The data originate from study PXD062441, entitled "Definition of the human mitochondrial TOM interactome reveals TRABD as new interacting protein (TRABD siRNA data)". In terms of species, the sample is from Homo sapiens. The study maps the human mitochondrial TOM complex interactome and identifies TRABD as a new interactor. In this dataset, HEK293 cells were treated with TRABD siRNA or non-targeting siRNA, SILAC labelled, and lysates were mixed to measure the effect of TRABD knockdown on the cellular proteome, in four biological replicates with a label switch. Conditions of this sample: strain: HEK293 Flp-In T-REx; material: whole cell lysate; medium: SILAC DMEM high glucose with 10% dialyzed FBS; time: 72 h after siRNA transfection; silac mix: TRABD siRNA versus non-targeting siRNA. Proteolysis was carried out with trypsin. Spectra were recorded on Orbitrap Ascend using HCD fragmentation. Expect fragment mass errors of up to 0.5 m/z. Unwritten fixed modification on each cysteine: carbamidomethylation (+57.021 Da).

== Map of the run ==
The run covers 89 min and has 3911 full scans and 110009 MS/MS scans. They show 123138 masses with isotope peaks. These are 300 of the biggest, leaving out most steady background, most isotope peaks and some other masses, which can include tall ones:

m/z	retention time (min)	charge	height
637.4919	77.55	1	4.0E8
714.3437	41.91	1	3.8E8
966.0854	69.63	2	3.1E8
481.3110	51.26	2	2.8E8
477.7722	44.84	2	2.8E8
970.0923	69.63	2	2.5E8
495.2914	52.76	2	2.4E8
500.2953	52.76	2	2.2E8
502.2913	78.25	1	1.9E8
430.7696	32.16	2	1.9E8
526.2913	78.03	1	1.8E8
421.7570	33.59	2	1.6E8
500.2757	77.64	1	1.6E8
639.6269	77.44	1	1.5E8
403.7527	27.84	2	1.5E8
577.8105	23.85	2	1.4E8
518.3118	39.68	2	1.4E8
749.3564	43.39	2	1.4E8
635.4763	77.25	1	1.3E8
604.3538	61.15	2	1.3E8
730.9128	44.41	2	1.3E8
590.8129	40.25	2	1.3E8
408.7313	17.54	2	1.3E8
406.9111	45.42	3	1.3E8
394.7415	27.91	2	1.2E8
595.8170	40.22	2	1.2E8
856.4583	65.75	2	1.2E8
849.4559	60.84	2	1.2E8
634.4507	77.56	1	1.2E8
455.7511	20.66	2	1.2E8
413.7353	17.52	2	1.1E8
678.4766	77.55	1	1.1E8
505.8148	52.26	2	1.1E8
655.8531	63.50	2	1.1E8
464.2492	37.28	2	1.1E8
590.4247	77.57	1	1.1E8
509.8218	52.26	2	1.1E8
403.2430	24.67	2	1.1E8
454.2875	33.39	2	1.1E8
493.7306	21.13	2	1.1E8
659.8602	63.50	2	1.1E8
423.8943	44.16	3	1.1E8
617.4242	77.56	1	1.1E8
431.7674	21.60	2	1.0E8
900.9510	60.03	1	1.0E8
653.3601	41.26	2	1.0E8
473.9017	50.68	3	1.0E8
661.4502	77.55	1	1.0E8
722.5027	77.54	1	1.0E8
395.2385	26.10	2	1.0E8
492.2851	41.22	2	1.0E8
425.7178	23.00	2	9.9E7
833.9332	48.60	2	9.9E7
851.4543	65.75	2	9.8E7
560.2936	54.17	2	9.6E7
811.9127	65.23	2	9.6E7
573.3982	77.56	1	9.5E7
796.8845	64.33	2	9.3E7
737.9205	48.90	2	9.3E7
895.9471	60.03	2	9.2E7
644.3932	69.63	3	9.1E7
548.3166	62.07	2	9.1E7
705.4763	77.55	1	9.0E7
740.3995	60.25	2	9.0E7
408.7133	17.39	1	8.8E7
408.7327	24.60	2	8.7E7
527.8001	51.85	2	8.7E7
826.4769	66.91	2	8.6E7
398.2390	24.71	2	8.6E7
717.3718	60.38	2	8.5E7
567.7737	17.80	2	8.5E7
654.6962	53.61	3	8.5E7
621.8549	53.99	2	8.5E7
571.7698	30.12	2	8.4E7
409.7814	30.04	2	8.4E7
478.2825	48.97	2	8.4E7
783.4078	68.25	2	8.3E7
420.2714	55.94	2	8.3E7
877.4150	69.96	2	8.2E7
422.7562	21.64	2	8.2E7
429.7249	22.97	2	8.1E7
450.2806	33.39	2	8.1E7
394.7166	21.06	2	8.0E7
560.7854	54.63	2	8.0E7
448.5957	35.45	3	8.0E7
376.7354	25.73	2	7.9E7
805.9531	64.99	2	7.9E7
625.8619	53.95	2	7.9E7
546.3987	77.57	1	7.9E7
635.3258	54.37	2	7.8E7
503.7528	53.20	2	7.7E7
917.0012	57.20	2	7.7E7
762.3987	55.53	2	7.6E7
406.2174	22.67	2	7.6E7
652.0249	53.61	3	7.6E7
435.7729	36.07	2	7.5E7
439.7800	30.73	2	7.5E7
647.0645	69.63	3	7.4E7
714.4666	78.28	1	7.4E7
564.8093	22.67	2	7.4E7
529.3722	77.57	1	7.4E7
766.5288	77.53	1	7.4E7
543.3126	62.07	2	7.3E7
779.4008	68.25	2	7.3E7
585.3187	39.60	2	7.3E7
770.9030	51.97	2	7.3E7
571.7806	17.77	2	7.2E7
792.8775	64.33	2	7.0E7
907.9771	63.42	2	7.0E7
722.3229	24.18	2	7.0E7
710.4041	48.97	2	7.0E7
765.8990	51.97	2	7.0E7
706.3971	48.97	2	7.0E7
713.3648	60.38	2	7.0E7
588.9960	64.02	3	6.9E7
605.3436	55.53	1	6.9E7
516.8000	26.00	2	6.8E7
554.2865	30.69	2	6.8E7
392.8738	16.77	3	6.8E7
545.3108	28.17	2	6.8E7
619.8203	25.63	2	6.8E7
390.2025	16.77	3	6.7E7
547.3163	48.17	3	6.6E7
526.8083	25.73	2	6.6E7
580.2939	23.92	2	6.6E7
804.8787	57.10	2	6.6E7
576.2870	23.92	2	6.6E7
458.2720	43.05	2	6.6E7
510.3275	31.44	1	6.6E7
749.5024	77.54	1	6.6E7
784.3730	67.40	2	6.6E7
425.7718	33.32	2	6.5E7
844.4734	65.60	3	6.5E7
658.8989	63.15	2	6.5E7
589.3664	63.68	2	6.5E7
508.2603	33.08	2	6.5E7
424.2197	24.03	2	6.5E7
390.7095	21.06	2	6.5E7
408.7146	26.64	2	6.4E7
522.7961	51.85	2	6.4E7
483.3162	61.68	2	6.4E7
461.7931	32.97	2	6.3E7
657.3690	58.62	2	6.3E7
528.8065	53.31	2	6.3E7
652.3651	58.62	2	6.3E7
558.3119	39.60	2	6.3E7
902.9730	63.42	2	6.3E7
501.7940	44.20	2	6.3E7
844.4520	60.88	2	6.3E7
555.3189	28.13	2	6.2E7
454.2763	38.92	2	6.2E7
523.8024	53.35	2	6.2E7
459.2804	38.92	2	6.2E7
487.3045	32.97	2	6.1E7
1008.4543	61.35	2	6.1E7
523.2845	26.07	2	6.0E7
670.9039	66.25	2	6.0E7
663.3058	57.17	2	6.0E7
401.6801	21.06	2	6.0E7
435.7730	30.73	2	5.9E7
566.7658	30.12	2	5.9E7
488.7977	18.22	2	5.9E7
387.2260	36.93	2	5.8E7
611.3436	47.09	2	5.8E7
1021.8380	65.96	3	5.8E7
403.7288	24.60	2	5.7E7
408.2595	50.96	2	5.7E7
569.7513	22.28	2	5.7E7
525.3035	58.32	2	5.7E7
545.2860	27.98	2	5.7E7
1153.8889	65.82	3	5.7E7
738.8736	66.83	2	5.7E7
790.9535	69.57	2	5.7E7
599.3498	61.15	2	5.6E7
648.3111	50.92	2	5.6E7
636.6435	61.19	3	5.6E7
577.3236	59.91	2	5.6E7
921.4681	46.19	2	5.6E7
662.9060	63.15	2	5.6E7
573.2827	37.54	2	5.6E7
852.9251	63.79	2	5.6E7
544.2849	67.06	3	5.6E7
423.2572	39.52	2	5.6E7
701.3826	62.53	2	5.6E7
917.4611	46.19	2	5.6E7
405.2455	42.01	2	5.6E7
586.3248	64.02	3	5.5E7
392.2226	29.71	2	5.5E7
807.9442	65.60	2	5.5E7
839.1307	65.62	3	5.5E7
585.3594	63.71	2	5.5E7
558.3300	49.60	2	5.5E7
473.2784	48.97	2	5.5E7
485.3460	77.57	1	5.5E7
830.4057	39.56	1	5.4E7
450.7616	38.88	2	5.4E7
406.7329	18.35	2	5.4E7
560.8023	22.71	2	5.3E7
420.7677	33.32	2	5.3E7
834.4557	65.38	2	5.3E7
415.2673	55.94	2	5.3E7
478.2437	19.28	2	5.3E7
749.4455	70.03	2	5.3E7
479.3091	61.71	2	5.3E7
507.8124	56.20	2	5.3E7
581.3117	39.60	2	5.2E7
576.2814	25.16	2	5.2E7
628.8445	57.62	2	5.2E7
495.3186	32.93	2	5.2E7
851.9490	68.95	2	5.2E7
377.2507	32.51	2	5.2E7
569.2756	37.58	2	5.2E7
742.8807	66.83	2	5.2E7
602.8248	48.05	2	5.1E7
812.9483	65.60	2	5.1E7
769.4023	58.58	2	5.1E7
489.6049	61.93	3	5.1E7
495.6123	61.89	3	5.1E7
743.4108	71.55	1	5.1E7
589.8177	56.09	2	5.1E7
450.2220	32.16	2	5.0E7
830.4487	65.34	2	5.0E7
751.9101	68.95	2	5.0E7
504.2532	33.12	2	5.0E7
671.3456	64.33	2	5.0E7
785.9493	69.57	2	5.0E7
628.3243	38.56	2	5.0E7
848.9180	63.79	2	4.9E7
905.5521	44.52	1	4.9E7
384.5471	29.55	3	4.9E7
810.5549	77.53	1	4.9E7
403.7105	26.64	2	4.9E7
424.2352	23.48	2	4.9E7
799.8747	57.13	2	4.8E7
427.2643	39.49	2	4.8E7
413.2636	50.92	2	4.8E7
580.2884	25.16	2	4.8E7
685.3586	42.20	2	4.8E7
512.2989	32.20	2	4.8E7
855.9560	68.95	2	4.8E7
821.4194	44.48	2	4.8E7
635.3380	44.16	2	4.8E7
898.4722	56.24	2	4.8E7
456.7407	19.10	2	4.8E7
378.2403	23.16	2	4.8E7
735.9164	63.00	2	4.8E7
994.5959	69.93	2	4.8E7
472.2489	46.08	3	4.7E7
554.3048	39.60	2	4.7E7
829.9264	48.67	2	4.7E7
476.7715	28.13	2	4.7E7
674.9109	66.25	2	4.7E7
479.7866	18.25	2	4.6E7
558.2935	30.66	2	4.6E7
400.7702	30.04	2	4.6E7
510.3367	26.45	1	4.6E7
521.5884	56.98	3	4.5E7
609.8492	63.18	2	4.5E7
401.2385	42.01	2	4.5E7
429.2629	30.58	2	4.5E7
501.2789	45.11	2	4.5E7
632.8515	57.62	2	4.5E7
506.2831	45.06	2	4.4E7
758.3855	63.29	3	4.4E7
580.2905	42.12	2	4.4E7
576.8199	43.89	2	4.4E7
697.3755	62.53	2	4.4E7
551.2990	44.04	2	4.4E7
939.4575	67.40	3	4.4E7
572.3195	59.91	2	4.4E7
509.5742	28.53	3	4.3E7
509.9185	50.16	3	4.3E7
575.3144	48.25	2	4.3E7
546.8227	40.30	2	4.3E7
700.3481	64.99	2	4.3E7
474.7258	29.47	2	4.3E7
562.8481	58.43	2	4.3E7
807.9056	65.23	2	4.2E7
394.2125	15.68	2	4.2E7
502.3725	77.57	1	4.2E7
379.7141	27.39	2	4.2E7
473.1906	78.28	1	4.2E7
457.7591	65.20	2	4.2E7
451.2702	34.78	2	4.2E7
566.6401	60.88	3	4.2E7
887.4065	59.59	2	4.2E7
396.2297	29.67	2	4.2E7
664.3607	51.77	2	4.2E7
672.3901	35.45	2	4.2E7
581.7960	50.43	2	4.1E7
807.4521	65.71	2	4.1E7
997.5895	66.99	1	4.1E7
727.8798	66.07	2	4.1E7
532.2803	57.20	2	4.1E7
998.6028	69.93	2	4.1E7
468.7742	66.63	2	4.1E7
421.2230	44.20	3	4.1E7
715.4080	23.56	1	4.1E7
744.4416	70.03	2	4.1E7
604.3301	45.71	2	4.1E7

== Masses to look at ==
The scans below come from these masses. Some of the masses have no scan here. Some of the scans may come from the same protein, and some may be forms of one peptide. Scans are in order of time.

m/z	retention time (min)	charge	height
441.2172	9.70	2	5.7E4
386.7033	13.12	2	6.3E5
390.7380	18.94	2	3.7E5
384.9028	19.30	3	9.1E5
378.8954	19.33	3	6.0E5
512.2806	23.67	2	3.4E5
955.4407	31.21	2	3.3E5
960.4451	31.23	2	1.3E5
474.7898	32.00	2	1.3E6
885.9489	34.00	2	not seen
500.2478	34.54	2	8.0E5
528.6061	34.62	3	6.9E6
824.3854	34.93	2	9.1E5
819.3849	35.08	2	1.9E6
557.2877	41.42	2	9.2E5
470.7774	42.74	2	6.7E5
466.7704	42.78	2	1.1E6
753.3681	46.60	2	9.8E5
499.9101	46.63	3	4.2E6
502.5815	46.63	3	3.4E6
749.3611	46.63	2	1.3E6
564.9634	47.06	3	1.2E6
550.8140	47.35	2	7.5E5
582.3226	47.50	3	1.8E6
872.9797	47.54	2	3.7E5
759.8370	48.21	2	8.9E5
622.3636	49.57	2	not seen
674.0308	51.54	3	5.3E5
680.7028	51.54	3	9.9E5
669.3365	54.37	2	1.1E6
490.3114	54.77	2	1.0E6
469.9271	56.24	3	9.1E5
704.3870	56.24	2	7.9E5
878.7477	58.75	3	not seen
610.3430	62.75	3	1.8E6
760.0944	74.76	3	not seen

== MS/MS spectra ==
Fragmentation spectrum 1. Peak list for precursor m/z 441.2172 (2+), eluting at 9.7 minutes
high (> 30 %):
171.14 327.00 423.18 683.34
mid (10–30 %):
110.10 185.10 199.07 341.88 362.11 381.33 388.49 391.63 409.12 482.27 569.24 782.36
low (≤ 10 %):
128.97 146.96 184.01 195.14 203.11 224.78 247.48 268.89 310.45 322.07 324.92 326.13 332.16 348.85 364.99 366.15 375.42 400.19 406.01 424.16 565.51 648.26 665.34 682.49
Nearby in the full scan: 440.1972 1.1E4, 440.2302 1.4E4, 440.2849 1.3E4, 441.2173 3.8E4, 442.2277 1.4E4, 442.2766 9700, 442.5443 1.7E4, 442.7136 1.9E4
First choice: VVNSCHR(+10.01) 99%
Source protein: T-complex protein 1 subunit epsilon (CCT5, P48643)
Ions assigned:
ion	m/z
Imm-H	110.10
a2	171.14
y1	185.10
b2	199.07
y2	322.07
y6(2+)	391.63
b4	400.19
y3	482.27
y4	569.24
y5-H2O	665.34
y5	683.34
y6	782.36

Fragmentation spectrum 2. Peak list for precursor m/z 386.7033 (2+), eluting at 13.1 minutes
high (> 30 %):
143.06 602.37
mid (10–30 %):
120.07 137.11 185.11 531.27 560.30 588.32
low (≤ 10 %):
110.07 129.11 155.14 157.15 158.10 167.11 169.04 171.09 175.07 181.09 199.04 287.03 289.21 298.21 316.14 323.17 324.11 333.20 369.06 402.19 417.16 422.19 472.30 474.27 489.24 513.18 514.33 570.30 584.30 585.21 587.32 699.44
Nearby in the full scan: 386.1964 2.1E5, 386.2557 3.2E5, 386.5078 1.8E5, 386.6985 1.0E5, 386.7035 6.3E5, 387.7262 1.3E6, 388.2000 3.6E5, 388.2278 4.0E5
First choice: AVANTMR(+10.01) 99%
Source protein: T-complex protein 1 subunit epsilon (CCT5, P48643)
Ions assigned:
ion	m/z
a2	143.06
y1-H2O	167.11
b2	171.09
y1	185.11
y2-H2O	298.21
y2	316.14
y3	417.16
y4-H2O	513.18
y4	531.27
a6	560.30
b6-H2O	570.30
y5-H2O	584.30
b6	588.32
y5	602.37

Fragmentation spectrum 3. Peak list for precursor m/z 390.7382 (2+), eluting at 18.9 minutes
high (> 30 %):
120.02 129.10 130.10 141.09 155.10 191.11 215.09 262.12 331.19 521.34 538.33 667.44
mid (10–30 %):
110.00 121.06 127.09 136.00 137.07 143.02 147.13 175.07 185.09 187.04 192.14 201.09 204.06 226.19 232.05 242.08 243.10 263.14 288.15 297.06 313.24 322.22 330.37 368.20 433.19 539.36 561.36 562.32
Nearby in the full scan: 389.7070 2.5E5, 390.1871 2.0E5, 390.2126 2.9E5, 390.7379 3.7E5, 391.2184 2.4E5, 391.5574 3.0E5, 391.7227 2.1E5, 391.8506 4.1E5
First choice: LEQLAAK(+8.01) 99%
Source protein: E3 SUMO-protein ligase RanBP2 (RANBP2, P49792)
Ions assigned:
ion	m/z
y1-H2O	137.07
y1	155.10
a2	215.09
y2	226.19
b2	243.10
y3	297.06
y5	538.33
y6	667.44

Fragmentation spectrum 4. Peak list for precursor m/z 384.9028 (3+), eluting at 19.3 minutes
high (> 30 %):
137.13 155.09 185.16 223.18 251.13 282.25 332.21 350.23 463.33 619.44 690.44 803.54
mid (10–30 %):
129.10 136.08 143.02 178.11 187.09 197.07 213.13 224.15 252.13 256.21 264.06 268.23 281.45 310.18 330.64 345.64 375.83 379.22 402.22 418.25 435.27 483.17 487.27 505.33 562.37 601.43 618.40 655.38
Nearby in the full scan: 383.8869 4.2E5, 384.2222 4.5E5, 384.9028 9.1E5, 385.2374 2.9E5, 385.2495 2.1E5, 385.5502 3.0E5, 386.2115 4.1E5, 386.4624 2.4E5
First choice: HLVLAGGSK(+8.01)PR(+10.01) 99%
Source protein: Transcription elongation factor SPT5 (SUPT5H, O00267)
Ions assigned:
ion	m/z
y1	185.16
a2	223.18
b2	251.13
y2	282.25
y6(2+)	310.18
b3-H2O	332.21
y7(2+)	345.64
b3	350.23
parent-H2O(3+)	379.22
y8(2+)	402.22
y3	418.25
b4	463.33
y4	505.33
y5	562.37
y6-H2O	601.43
y6	619.44
y7	690.44
y8	803.54

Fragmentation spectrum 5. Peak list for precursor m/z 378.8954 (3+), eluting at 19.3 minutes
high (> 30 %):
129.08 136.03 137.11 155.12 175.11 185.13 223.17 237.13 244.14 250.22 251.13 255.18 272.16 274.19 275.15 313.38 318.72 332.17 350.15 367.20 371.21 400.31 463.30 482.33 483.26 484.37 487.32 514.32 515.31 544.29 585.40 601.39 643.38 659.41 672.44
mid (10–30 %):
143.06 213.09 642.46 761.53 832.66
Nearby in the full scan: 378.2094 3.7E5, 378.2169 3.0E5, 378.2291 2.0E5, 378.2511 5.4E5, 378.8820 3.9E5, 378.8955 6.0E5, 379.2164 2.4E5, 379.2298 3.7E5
Relative to scan 4, this peptide measures about 18.02 Da lighter. The peaks in common include that scan's b2, b3 and b4. Shifted by that mass: scan 4's y3 to 400.31, y4 to 487.32, y5 to 544.29, y6 to 601.39, y7 to 672.44.
First choice: HLVLAGGSKPR 99%
Source protein: Transcription elongation factor SPT5 (SUPT5H, O00267)
Ions assigned:
ion	m/z
y1	175.11
a2	223.17
b2	251.13
y2	272.16
b3-H2O	332.17
b3	350.15
y3	400.31
b4	463.30
y4	487.32
y5	544.29
y6	601.39
y7	672.44

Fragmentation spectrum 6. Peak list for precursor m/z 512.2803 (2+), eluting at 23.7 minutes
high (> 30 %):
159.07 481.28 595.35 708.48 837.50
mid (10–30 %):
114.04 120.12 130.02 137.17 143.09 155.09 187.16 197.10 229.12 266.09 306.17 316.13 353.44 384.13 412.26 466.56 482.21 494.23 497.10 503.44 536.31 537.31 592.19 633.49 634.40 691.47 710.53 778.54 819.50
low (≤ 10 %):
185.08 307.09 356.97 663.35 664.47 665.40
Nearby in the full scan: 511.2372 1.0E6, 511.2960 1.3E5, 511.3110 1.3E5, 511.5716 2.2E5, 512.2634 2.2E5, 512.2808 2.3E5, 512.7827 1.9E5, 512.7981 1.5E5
First choice: SVELNPTQK(+8.01) 99%
Source protein: E3 SUMO-protein ligase RanBP2 (RANBP2, P49792) (or a close relative)
Ions assigned:
ion	m/z
y1-H2O	137.17
y1	155.09
a2	159.07
b2	187.16
b3	316.13
y3	384.13
y4	481.28
y4 isotope	482.21
parent-H2O(2+)	503.44
y5	595.35
y6	708.48
y7-H2O	819.50
y7	837.50

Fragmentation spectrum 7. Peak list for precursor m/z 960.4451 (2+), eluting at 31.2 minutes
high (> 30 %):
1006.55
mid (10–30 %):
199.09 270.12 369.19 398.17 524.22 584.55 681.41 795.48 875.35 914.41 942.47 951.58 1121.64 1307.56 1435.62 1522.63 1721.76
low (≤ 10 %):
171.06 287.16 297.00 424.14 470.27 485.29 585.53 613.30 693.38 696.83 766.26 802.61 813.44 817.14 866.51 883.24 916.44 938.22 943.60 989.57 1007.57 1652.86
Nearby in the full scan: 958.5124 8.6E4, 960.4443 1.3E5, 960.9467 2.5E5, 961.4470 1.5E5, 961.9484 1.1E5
First choice: TPAQSGAWDPNNPNTPSR(+10.01) 99%
Source protein: Transcription elongation factor SPT5 (SUPT5H, O00267)
Ions assigned:
ion	m/z
a2	171.06
b2	199.09
b3	270.12
y3	369.19
b4	398.17
y4	470.27
b5	485.29
b6-H2O	524.22
b7	613.30
y6	681.41
y7	795.48
b9	914.41
parent-H2O(2+)	951.58
y9-NH3	989.57
y9	1006.55
y9 isotope	1007.57
y10	1121.64
y11	1307.56
y13	1435.62
y14	1522.63
y16	1721.76

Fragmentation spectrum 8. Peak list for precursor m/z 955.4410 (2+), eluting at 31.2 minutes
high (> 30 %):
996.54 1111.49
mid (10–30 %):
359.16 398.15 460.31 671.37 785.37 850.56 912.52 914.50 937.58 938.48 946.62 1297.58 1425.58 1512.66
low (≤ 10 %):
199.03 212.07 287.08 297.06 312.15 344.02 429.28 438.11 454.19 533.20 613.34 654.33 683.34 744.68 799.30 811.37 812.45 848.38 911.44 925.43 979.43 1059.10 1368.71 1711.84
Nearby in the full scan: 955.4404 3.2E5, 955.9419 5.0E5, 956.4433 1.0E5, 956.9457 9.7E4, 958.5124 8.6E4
Compared with scan 7, the neutral mass is about 10.01 Da lighter. Recurring here: that scan's b2, b4, b7 and b9. Moved by the same mass: scan 7's y3 to 359.16, y4 to 460.31, y6 to 671.37, y7 to 785.37, y9 to 996.54.
First choice: TPAQSGAWDPNNPNTPSR 99%
Source protein: Transcription elongation factor SPT5 (SUPT5H, O00267)
Ions assigned:
ion	m/z
b2	199.03
y3	359.16
b4	398.15
y4	460.31
b7	613.34
y6-NH3	654.33
y6	671.37
y7	785.37
b8	799.30
b9	914.50
parent-H2O(2+)	946.62
y9-NH3	979.43
y9	996.54
y10	1111.49
y11	1297.58
y12	1368.71
y13	1425.58
y14	1512.66
y16	1711.84

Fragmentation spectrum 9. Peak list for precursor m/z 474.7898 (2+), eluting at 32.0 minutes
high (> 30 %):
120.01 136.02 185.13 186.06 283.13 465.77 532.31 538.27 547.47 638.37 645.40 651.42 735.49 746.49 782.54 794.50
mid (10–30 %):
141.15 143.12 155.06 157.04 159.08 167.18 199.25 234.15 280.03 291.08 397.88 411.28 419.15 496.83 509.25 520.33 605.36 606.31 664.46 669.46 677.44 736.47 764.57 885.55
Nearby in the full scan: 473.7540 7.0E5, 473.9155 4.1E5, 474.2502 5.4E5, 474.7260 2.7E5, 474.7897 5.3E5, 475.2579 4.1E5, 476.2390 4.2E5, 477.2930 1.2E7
First choice: R(+10.01)LEELLR(+10.01) 99%
Source protein: Exosome RNA helicase MTR4 (MTREX, P42285) (or a close relative)
Ions assigned:
ion	m/z
y1-H2O	167.18
y1	185.13
y3	411.28
parent-H2O(2+)	465.77
b4-H2O	520.33
b4	538.27
b5	651.42
y5	669.46
b6-H2O	746.49
y6	782.54

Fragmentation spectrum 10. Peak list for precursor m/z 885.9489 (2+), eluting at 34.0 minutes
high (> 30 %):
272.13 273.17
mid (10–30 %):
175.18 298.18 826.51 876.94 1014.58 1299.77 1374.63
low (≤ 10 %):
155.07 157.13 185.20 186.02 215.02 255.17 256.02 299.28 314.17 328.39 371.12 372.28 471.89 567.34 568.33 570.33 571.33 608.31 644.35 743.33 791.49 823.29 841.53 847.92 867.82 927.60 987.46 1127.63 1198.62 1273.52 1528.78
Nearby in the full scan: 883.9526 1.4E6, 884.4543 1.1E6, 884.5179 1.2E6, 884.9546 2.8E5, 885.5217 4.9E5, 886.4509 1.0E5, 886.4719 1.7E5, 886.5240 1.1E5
First choice: QNQTTAISTPASSEISK(+8.01) 99%
Source protein: E3 SUMO-protein ligase RanBP2 (RANBP2, P49792)
Ions assigned:
ion	m/z
y1	155.07
a2	215.02
b3	371.12
y5	571.33
b6	644.35
y8	826.51
parent-H2O(2+)	876.94
y10	1014.58
y11	1127.63
y12	1198.62
y13	1299.77
y15	1528.78

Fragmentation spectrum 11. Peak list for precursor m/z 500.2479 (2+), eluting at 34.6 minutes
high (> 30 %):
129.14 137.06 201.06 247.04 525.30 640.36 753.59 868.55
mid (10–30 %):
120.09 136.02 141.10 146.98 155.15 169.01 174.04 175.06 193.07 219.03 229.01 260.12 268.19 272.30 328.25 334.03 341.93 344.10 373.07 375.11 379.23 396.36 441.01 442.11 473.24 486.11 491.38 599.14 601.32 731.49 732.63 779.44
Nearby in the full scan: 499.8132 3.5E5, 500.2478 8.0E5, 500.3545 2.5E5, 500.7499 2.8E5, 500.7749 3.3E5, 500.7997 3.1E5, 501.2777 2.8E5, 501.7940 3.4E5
First choice: MDLDEQLK(+8.01) 99%
Source protein: Transcription elongation factor SPT5 (SUPT5H, O00267)
Ions assigned:
ion	m/z
y1-H2O	137.06
y1	155.15
a2	219.03
b2-H2O	229.01
b2	247.04
y2	268.19
y3-NH3	379.23
y3	396.36
parent-H2O(2+)	491.38
y4	525.30
y5	640.36
y6	753.59
y7	868.55

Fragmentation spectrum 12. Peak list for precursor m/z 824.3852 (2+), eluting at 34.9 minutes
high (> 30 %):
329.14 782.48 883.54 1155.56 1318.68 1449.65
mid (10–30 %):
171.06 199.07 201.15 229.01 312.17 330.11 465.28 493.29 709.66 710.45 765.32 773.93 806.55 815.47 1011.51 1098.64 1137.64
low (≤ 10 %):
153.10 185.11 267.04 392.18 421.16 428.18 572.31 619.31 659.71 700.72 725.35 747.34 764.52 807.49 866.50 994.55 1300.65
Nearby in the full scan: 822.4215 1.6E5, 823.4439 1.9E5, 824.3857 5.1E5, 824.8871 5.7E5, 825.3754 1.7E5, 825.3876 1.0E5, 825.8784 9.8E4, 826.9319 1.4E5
First choice: TPMYGSQTPLQDGSR(+10.01) 99%
Source protein: Transcription elongation factor SPT5 (SUPT5H, O00267)
Ions assigned:
ion	m/z
a2	171.06
y1	185.11
b2	199.07
b3-H2O or y3-NH3	312.17
y3	329.14
b3	330.11
y7(2+)	392.18
a4	465.28
b4	493.29
y5	572.31
b6-H2O	619.31
y12(2+)	659.71
y13(2+)	725.35
b7-H2O	747.34
y7-H2O	764.52
b7	765.32
y14(2+)	773.93
y7	782.48
parent-H2O(2+)	815.47
y8	883.54
y9-NH3	994.55
y9	1011.51
y10	1098.64
y11-H2O	1137.64
y11	1155.56
y12-H2O	1300.65
y12	1318.68
y13	1449.65

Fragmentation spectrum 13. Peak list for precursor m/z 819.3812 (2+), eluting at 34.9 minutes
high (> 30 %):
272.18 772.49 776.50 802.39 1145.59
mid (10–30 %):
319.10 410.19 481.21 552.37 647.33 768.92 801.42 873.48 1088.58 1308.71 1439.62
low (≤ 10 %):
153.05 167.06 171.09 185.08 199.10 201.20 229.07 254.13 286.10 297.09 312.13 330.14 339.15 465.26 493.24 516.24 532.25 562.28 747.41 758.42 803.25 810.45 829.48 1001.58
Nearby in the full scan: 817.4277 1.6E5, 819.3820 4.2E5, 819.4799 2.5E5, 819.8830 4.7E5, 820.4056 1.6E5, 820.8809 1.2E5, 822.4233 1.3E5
Relative to scan 12, the neutral mass is about 10.01 Da lighter. The peaks in common include that scan's b2, b3 and b4. Shifted by that mass: scan 12's y3 to 319.10, y5 to 562.28, y7 to 772.49, y8 to 873.48, y9 to 1001.58.
First choice: TPMYGSQTPLQDGSR 99%
Source protein: Transcription elongation factor SPT5 (SUPT5H, O00267)
Ions assigned:
ion	m/z
a2	171.09
b2	199.10
b3-H2O	312.13
y3	319.10
b3	330.14
a4	465.26
b4	493.24
b5-H2O	532.25
y5	562.28
b7-H2O	747.41
y14(2+)	768.92
y7	772.49
parent-H2O(2+)	810.45
y8	873.48
y9	1001.58
y10	1088.58
y11	1145.59
y12	1308.71
y13	1439.62

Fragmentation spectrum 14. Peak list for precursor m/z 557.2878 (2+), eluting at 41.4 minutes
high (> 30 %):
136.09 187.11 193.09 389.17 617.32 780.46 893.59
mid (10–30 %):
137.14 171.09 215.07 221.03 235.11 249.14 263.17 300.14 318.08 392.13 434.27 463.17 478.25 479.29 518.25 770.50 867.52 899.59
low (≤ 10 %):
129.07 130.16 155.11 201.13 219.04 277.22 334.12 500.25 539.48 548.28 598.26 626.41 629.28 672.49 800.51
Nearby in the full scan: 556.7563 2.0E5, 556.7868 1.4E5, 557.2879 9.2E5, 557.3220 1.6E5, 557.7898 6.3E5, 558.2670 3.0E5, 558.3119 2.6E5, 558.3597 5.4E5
First choice: GYIYVEAYK(+8.01) 99%
Source protein: Transcription elongation factor SPT5 (SUPT5H, O00267)
Ions assigned:
ion	m/z
Imm-Y	136.09
y1	155.11
a2	193.09
b2	221.03
y2-H2O	300.14
y2	318.08
b3	334.12
y3	389.17
y4-H2O	500.25
y4	518.25
parent-H2O(2+)	548.28
y5	617.32
y6	780.46
y7	893.59

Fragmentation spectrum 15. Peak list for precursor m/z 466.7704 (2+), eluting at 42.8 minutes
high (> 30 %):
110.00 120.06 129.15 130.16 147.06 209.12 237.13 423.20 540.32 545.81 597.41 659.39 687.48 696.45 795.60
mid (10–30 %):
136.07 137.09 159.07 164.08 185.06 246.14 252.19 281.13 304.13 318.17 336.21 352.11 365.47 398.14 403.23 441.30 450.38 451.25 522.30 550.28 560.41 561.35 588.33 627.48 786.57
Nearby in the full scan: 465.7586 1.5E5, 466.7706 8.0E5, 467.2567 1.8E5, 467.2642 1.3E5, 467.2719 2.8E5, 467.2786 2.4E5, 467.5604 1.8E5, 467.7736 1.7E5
First choice: HVVFGFVK 99%
Source protein: E3 SUMO-protein ligase RanBP2 (RANBP2, P49792)
Ions assigned:
ion	m/z
Imm-F	120.06
y1-H2O	129.15
y1	147.06
a2	209.12
b2	237.13
y2	246.14
b3-H2O	318.17
b3	336.21
y4	450.38
b5-H2O	522.30
b5	540.32
y5	597.41
b6	687.48
y6	696.45
b7	786.57
y7	795.60

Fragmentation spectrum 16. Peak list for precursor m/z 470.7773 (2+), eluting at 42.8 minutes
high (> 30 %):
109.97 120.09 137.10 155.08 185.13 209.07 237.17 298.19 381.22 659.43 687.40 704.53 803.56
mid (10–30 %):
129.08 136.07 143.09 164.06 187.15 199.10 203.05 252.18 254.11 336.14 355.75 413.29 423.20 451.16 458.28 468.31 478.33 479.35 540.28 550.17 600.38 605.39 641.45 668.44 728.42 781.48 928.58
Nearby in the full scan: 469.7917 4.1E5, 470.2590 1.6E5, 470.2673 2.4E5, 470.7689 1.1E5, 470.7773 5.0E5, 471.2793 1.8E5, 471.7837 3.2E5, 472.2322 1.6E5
Compared with scan 15, the neutral mass is about 8.01 Da heavier. Shared peaks include that scan's b2, b3, b5 and b6. Moved by the same mass: scan 15's y1 to 155.08, y2 to 254.11, y4 to 458.28, y5 to 605.39, y6 to 704.53.
First choice: HVVFGFVK(+8.01) 99%
Source protein: E3 SUMO-protein ligase RanBP2 (RANBP2, P49792)
Ions assigned:
ion	m/z
Imm-F	120.09
y1-H2O	137.10
y1	155.08
a2	209.07
b2	237.17
y2	254.11
b3	336.14
y4	458.28
b5	540.28
y5	605.39
b6	687.40
y6	704.53
y7	803.56

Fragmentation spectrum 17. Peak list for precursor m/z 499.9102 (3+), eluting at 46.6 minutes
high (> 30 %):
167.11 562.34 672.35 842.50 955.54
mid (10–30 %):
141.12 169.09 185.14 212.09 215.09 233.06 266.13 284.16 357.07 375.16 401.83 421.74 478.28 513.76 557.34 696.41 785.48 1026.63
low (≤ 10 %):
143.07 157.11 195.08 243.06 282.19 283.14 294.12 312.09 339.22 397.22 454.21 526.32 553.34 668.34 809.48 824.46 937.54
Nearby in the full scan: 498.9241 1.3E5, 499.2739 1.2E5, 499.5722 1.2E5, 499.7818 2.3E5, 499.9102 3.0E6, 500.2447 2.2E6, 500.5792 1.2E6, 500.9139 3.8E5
First choice: EMNPALGIDCLHK 99%
Source protein: T-complex protein 1 subunit epsilon (CCT5, P48643)
Ions assigned:
ion	m/z
a2	233.06
b2-H2O	243.06
y2-H2O	266.13
y2	284.16
b3-H2O or b7(2+)	357.07
b3	375.16
y3	397.22
y7(2+)	421.74
b4-H2O	454.21
y8(2+)	478.28
y9(2+)	513.76
b5-NH3	526.32
y10-H2O(2+)	553.34
y4	557.34
y10(2+)	562.34
y5	672.35
y6	785.48
b8-NH3	809.48
y7-H2O	824.46
y7	842.50
y8-H2O	937.54
y8	955.54
y9	1026.63

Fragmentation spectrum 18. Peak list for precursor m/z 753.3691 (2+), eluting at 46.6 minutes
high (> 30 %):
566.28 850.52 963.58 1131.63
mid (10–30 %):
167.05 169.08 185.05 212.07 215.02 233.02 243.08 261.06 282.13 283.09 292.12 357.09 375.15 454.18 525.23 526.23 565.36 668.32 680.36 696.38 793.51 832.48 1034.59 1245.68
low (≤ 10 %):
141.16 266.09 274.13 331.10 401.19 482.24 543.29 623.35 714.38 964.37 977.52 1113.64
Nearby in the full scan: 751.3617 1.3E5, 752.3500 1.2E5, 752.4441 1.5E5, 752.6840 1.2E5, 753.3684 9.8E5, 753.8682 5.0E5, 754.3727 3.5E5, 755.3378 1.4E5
Against scan 17, this peptide measures about 8.01 Da heavier. The peaks in common include that scan's b3. Moved by the same mass: scan 17's y2 to 292.12, y4 to 565.36, y5 to 680.36, y6 to 793.51, y7 to 850.52.
First choice: EMNPALGIDCLHK(+8.01) 99%
Source protein: T-complex protein 1 subunit epsilon (CCT5, P48643)
Ions assigned:
ion	m/z
a2	233.02
b2-H2O	243.08
b2	261.06
y2-H2O	274.13
y2	292.12
b3-H2O	357.09
b3	375.15
b4-H2O	454.18
y8(2+)	482.24
b5-H2O	525.23
b5	543.29
y4	565.36
y10(2+)	566.28
y11(2+)	623.35
y5	680.36
b7-NH3	696.38
y6	793.51
y7-H2O	832.48
y7	850.52
y8	963.58
y9	1034.59
y10-H2O	1113.64
y10	1131.63
y11	1245.68

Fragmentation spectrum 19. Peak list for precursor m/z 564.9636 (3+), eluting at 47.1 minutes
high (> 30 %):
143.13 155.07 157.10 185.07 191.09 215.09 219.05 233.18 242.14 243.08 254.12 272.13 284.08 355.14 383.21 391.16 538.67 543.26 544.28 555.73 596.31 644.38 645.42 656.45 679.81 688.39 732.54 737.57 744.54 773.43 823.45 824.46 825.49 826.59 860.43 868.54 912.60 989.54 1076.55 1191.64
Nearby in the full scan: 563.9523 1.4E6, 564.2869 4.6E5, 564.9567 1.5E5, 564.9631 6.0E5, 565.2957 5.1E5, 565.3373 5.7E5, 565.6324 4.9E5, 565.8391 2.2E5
First choice: FAVALDSEQNNIHVK(+8.01) 99%
Source protein: Transcription elongation factor SPT5 (SUPT5H, O00267)
Ions assigned:
ion	m/z
y1	155.07
a2	191.09
b2	219.05
y2	254.12
y3	391.16
y9(2+) or b10(2+)	538.67
y10(2+)	596.31
y12(2+)	688.39
y6	732.54
y14(2+)	773.43
y7	860.43
y8	989.54
y9	1076.55
y10	1191.64

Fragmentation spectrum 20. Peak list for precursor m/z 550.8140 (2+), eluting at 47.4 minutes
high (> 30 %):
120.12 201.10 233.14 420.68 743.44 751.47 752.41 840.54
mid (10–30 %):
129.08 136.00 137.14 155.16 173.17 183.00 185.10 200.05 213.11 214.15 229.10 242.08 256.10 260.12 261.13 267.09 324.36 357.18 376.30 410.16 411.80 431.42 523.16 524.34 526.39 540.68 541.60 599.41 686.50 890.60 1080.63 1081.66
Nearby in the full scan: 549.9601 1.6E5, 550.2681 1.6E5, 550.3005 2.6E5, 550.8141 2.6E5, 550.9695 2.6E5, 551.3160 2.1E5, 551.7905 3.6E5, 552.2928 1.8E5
First choice: LFPGSPAIYK(+8.01) 99%
Source protein: E3 SUMO-protein ligase RanBP2 (RANBP2, P49792) (or a close relative)
Ions assigned:
ion	m/z
Imm-F	120.12
Imm-Y	136.00
y1	155.16
a2	233.14
b2	261.13
y8-H2O(2+)	411.80
y8(2+)	420.68
y3	431.42
y5 or b6	599.41
y6	686.50
y7	743.44
y8	840.54

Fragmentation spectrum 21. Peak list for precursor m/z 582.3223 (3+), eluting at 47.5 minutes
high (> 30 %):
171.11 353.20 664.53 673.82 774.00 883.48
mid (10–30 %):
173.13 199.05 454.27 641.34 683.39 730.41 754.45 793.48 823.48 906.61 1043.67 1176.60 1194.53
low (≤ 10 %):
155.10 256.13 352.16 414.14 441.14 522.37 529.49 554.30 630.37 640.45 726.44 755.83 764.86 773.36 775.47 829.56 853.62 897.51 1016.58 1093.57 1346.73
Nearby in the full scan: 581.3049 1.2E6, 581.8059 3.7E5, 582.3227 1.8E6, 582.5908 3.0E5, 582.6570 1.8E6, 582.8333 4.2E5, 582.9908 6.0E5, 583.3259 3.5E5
First choice: VVSISSEHLEPITPTK(+8.01) 99%
Source protein: Transcription elongation factor SPT5 (SUPT5H, O00267)
Ions assigned:
ion	m/z
y1	155.10
a2	171.11
b2	199.05
y2	256.13
y3	353.20
y4	454.27
y9(2+)	522.37
y11(2+)	630.37
y6	664.53
y12(2+)	673.82
y13(2+)	730.41
y14-H2O(2+)	764.86
y14(2+)	774.00
y7-H2O	775.47
y7	793.48
y15(2+)	823.48
y8	906.61
y9	1043.67
y12	1346.73

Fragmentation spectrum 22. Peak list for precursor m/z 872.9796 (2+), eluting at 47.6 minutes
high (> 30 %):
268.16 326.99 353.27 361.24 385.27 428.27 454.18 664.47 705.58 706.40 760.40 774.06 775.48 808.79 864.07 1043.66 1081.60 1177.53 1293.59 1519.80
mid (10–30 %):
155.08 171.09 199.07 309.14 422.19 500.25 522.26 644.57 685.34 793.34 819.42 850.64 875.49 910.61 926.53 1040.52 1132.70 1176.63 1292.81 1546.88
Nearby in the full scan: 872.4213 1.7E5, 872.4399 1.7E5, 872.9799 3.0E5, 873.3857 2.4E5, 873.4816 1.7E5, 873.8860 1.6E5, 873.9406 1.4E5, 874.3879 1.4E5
Same neutral mass as scan 21, at another charge and at about the same time. The peaks in common include that scan's b2, y1, y3, y6, y7, y9, y9(2+) and y14(2+).
First choice: VVSISSEHLEPITPTK(+8.01) 90%
Source protein: Transcription elongation factor SPT5 (SUPT5H, O00267)
Ions assigned:
ion	m/z
y1	155.08
a2	171.09
b2	199.07
b3-H2O	268.16
y3	353.27
y4 or y8(2+)	454.18
y9(2+)	522.26
y6	664.47
b7-NH3	685.34
y14(2+)	774.06
y7-H2O	775.48
y7	793.34
parent-H2O(2+)	864.07
y9	1043.66
b10	1081.60
y14	1546.88

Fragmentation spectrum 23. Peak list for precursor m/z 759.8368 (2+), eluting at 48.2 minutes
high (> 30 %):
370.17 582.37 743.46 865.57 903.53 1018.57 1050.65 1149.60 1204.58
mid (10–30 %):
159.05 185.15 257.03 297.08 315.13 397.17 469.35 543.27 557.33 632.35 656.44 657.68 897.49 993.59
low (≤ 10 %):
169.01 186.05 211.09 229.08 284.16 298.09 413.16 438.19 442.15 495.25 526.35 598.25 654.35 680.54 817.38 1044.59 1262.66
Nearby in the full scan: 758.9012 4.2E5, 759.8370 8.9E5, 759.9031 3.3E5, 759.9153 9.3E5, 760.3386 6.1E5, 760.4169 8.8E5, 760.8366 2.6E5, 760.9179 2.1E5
First choice: EGQWDCSVCLVR(+10.01) 99%
Source protein: E3 SUMO-protein ligase RanBP2 (RANBP2, P49792)
Ions assigned:
ion	m/z
b2-H2O	169.01
y1	185.15
y2	284.16
b3-H2O	297.08
b3	315.13
y3	397.17
y4	557.33
b5-H2O	598.25
y5	656.44
y6	743.46
y7	903.53
y8	1018.57
y9	1204.58

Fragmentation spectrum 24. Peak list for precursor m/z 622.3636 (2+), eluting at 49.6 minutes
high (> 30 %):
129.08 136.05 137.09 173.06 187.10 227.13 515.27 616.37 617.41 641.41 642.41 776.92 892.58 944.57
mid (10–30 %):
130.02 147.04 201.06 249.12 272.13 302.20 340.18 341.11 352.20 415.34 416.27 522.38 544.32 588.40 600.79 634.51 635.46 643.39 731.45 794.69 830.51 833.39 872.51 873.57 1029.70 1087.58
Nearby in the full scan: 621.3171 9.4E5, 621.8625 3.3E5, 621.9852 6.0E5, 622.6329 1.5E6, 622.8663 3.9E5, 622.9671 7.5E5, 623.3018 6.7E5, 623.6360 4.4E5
First choice: unidentified

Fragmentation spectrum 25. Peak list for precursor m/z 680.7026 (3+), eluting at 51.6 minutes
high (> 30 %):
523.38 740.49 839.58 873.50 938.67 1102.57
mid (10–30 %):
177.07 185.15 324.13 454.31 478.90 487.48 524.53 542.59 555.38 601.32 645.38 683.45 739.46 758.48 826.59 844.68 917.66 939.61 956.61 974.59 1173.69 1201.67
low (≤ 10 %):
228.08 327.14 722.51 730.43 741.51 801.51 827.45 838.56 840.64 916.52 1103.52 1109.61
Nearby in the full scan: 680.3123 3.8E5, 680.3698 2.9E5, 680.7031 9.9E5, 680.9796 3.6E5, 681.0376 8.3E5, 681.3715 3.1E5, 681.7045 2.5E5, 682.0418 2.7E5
First choice: VR(+10.01)DTYLDTQVVGQTGVIR(+10.01) 99%
Source protein: Transcription elongation factor SPT5 (SUPT5H, O00267)
Ions assigned:
ion	m/z
y1	185.15
y4(2+)	228.08
y4	454.31
y5	555.38
b10(2+)	601.32
b5	645.38
y6	683.45
y7-H2O	722.51
a6	730.43
y7	740.49
y7 isotope	741.51
b6	758.48
y8	839.58
y8 isotope	840.64
b7	873.50
y9	938.67
y9 isotope	939.61
b8-H2O	956.61
b8	974.59
b9	1102.57
b9 isotope	1103.52
b10	1201.67

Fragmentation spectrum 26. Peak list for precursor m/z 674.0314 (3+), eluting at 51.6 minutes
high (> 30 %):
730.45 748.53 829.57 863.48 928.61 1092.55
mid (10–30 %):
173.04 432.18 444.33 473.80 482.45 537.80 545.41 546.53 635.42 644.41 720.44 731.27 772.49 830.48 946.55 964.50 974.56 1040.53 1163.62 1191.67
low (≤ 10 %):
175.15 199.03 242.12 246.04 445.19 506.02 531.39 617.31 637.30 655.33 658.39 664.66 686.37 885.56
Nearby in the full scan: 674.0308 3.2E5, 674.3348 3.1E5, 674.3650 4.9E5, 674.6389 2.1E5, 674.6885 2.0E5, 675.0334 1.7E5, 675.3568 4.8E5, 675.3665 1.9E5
First choice: VRDTYLDTQVVGQTGVIR 99%
Source protein: Transcription elongation factor SPT5 (SUPT5H, O00267)
Ions assigned:
ion	m/z
y1	175.15
b7(2+)	432.18
y4	444.33
b9-H2O(2+)	537.80
y5	545.41
b5-H2O	617.31
b5	635.42
a6	720.44
y7	730.45
y7 isotope	731.27
b6	748.53
y8	829.57
y8 isotope	830.48
b7	863.48
y9	928.61
b8-H2O	946.55
b8	964.50
b9	1092.55
b10	1191.67

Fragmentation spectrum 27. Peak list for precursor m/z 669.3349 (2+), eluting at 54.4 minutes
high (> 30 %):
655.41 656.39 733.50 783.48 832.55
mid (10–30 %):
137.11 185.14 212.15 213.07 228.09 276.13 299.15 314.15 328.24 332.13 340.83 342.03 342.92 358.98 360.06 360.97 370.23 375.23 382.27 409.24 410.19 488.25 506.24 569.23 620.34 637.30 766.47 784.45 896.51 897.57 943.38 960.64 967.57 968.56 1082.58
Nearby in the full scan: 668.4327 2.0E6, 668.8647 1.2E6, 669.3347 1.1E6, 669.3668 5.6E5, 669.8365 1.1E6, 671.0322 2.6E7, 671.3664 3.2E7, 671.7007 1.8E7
First choice: ETFQVLNMYGK(+8.01) 99%
Source protein: Transcription elongation factor SPT5 (SUPT5H, O00267)
Ions assigned:
ion	m/z
y1-H2O	137.11
y2	212.15
y3	375.23
b4-H2O or y4-H2O	488.25
b4 or y4	506.24
y5	620.34
y6	733.50
y7	832.55
y8	960.64

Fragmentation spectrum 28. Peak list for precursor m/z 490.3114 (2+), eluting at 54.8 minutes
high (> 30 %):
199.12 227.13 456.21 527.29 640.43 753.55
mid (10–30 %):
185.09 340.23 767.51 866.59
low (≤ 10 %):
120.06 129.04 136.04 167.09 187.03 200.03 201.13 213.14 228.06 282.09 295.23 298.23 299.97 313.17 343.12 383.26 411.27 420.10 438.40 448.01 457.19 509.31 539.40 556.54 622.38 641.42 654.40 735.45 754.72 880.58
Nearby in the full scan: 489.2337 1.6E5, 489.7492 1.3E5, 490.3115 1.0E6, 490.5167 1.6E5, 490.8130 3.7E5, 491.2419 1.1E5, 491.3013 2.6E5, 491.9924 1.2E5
First choice: LLLLAGVDR(+10.01) 99%
Source protein: Protein phosphatase methylesterase 1 (PPME1, Q9Y570)
Ions assigned:
ion	m/z
y1-H2O	167.09
y1	185.09
a2	199.12
b2	227.13
y2-H2O	282.09
b3	340.23
y4	456.21
y4 isotope	457.19
y5-H2O	509.31
y5	527.29
y6-H2O	622.38
y6	640.43
y6 isotope	641.42
y7-H2O	735.45
y7	753.55
y7 isotope	754.72
a8	767.51
y8	866.59

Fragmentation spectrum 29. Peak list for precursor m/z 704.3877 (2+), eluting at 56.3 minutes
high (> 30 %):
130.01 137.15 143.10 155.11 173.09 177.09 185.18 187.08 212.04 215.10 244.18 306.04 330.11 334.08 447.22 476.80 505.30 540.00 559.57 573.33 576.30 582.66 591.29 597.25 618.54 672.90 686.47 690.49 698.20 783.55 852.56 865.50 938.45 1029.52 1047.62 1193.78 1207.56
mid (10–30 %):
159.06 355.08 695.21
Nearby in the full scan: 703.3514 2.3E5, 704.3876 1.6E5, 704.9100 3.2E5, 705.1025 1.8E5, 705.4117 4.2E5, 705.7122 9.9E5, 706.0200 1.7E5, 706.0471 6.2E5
First choice: DVDFELIK(+8.01)VEGK(+8.01) 99%
Source protein: T-complex protein 1 subunit epsilon (CCT5, P48643)
Ions assigned:
ion	m/z
y1-H2O	137.15
y1	155.11
a2	187.08
y2	212.04
b2	215.10
b3	330.11
y9(2+)	540.00
y5	576.30
y10(2+)	597.25
parent-H2O(2+)	695.21
y10	1193.78

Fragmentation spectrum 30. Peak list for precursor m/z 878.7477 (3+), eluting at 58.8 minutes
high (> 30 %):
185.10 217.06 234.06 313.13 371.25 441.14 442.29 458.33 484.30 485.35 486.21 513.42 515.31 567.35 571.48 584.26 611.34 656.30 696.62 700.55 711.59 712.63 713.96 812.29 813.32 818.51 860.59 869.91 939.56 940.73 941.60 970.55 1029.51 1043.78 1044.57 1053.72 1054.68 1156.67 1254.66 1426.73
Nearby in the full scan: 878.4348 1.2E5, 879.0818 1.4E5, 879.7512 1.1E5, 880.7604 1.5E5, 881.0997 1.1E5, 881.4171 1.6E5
First choice: no peptide assigned

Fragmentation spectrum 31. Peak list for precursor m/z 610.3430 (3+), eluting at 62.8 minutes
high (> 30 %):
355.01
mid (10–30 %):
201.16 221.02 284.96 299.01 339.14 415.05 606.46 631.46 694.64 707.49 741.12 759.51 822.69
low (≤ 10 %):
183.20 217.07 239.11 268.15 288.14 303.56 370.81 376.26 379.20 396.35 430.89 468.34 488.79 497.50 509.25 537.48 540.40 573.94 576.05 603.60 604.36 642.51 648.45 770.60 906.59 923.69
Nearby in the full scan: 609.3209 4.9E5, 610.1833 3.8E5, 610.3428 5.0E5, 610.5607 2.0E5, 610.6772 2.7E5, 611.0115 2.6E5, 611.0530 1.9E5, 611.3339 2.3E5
First choice: K(+8.01)FIAYQFTDTPLQIK(+8.01) 99%
Source protein: Transcription elongation factor SPT5 (SUPT5H, O00267)
Ions assigned:
ion	m/z
y2	268.15
y3	396.35
b4	468.34
y5	606.46
b5	631.46
y6	707.49
b6	759.51
y7	822.69
b7	906.59
y8	923.69

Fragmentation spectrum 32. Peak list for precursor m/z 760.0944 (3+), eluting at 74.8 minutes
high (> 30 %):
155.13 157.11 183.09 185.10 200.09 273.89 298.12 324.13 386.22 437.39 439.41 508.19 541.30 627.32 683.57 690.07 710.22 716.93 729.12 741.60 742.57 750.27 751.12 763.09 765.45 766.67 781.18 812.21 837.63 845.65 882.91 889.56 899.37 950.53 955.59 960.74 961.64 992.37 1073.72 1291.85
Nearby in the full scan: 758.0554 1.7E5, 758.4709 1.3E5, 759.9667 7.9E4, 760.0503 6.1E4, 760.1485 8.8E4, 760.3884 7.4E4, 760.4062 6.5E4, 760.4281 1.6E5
First choice: ALSELAALCYLIAFQVPR(+10.01)PK(+8.01) 85%; something unlisted 15%
Source protein: E3 SUMO-protein ligase RanBP2 (RANBP2, P49792) (or a close relative)
Ions assigned:
ion	m/z
y1	155.13
a2	157.11
b2	185.10
y6	742.57
y13(2+)	812.21
y15(2+) or b16(2+)	882.91
y7	889.56
y8	960.74
y8 isotope	961.64
y9	1073.72

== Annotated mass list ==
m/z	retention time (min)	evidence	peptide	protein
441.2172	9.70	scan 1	VVNSCHR(+10.01)	CCT5
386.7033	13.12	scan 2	AVANTMR(+10.01)	CCT5
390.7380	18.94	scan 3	LEQLAAK(+8.01)	RANBP2
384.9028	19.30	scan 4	HLVLAGGSK(+8.01)PR(+10.01)	SUPT5H
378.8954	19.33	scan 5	HLVLAGGSKPR	SUPT5H
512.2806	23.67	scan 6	SVELNPTQK(+8.01)	RANBP2 (or a close relative)
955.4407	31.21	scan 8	TPAQSGAWDPNNPNTPSR	SUPT5H
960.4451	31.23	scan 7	TPAQSGAWDPNNPNTPSR(+10.01)	SUPT5H
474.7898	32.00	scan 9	R(+10.01)LEELLR(+10.01)	MTREX (or a close relative)
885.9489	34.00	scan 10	QNQTTAISTPASSEISK(+8.01)	RANBP2
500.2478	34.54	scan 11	MDLDEQLK(+8.01)	SUPT5H
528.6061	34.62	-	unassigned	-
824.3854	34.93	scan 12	TPMYGSQTPLQDGSR(+10.01)	SUPT5H
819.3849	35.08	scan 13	TPMYGSQTPLQDGSR	SUPT5H
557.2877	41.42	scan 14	GYIYVEAYK(+8.01)	SUPT5H
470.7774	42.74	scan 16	HVVFGFVK(+8.01)	RANBP2
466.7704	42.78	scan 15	HVVFGFVK	RANBP2
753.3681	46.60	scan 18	EMNPALGIDCLHK(+8.01)	CCT5
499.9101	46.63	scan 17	EMNPALGIDCLHK	CCT5
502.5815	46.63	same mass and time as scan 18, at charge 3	EMNPALGIDCLHK(+8.01)	CCT5
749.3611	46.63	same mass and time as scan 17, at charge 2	EMNPALGIDCLHK	CCT5
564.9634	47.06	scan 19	FAVALDSEQNNIHVK(+8.01)	SUPT5H
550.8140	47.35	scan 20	LFPGSPAIYK(+8.01)	RANBP2 (or a close relative)
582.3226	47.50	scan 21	VVSISSEHLEPITPTK(+8.01)	SUPT5H
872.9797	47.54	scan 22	VVSISSEHLEPITPTK(+8.01)	SUPT5H
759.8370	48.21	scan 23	EGQWDCSVCLVR(+10.01)	RANBP2
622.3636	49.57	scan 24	unassigned	-
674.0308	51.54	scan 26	VRDTYLDTQVVGQTGVIR	SUPT5H
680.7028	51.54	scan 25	VR(+10.01)DTYLDTQVVGQTGVIR(+10.01)	SUPT5H
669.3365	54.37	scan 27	ETFQVLNMYGK(+8.01)	SUPT5H
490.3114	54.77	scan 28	LLLLAGVDR(+10.01)	PPME1
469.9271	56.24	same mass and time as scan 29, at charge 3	DVDFELIK(+8.01)VEGK(+8.01)	CCT5
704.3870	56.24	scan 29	DVDFELIK(+8.01)VEGK(+8.01)	CCT5
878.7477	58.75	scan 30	unassigned	-
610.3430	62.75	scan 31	K(+8.01)FIAYQFTDTPLQIK(+8.01)	SUPT5H
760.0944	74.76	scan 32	ALSELAALCYLIAFQVPR(+10.01)PK(+8.01)	RANBP2 (or a close relative)

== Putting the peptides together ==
- Scans 1, 2, 17, 18 and 29: 4 peptides of T-complex protein 1 subunit epsilon (CCT5, P48643). These scans cover residues 43-49, 177-183, 203-214 and 484-496 of its 541 residues.
- Scans 3, 6, 10, 15, 16, 20, 23 and 32: 7 peptides of E3 SUMO-protein ligase RanBP2 (RANBP2, P49792). These scans cover residues 86-94, 124-133, 311-330, 1607-1618, 1753-1769, 2119-2125 and 3186-3193 of its 3224 residues. 3 of the peptides could also come from a close relative.
- Scans 4, 5, 7, 8, 11, 12, 13, 14, 19, 21, 22, 25, 26, 27 and 31: 10 peptides of Transcription elongation factor SPT5 (SUPT5H, O00267). These scans cover residues 199-213, 223-231, 556-566, 583-597, 642-652, 784-798, 814-831, 988-1005, 1022-1037 and 1067-1074 of its 1087 residues.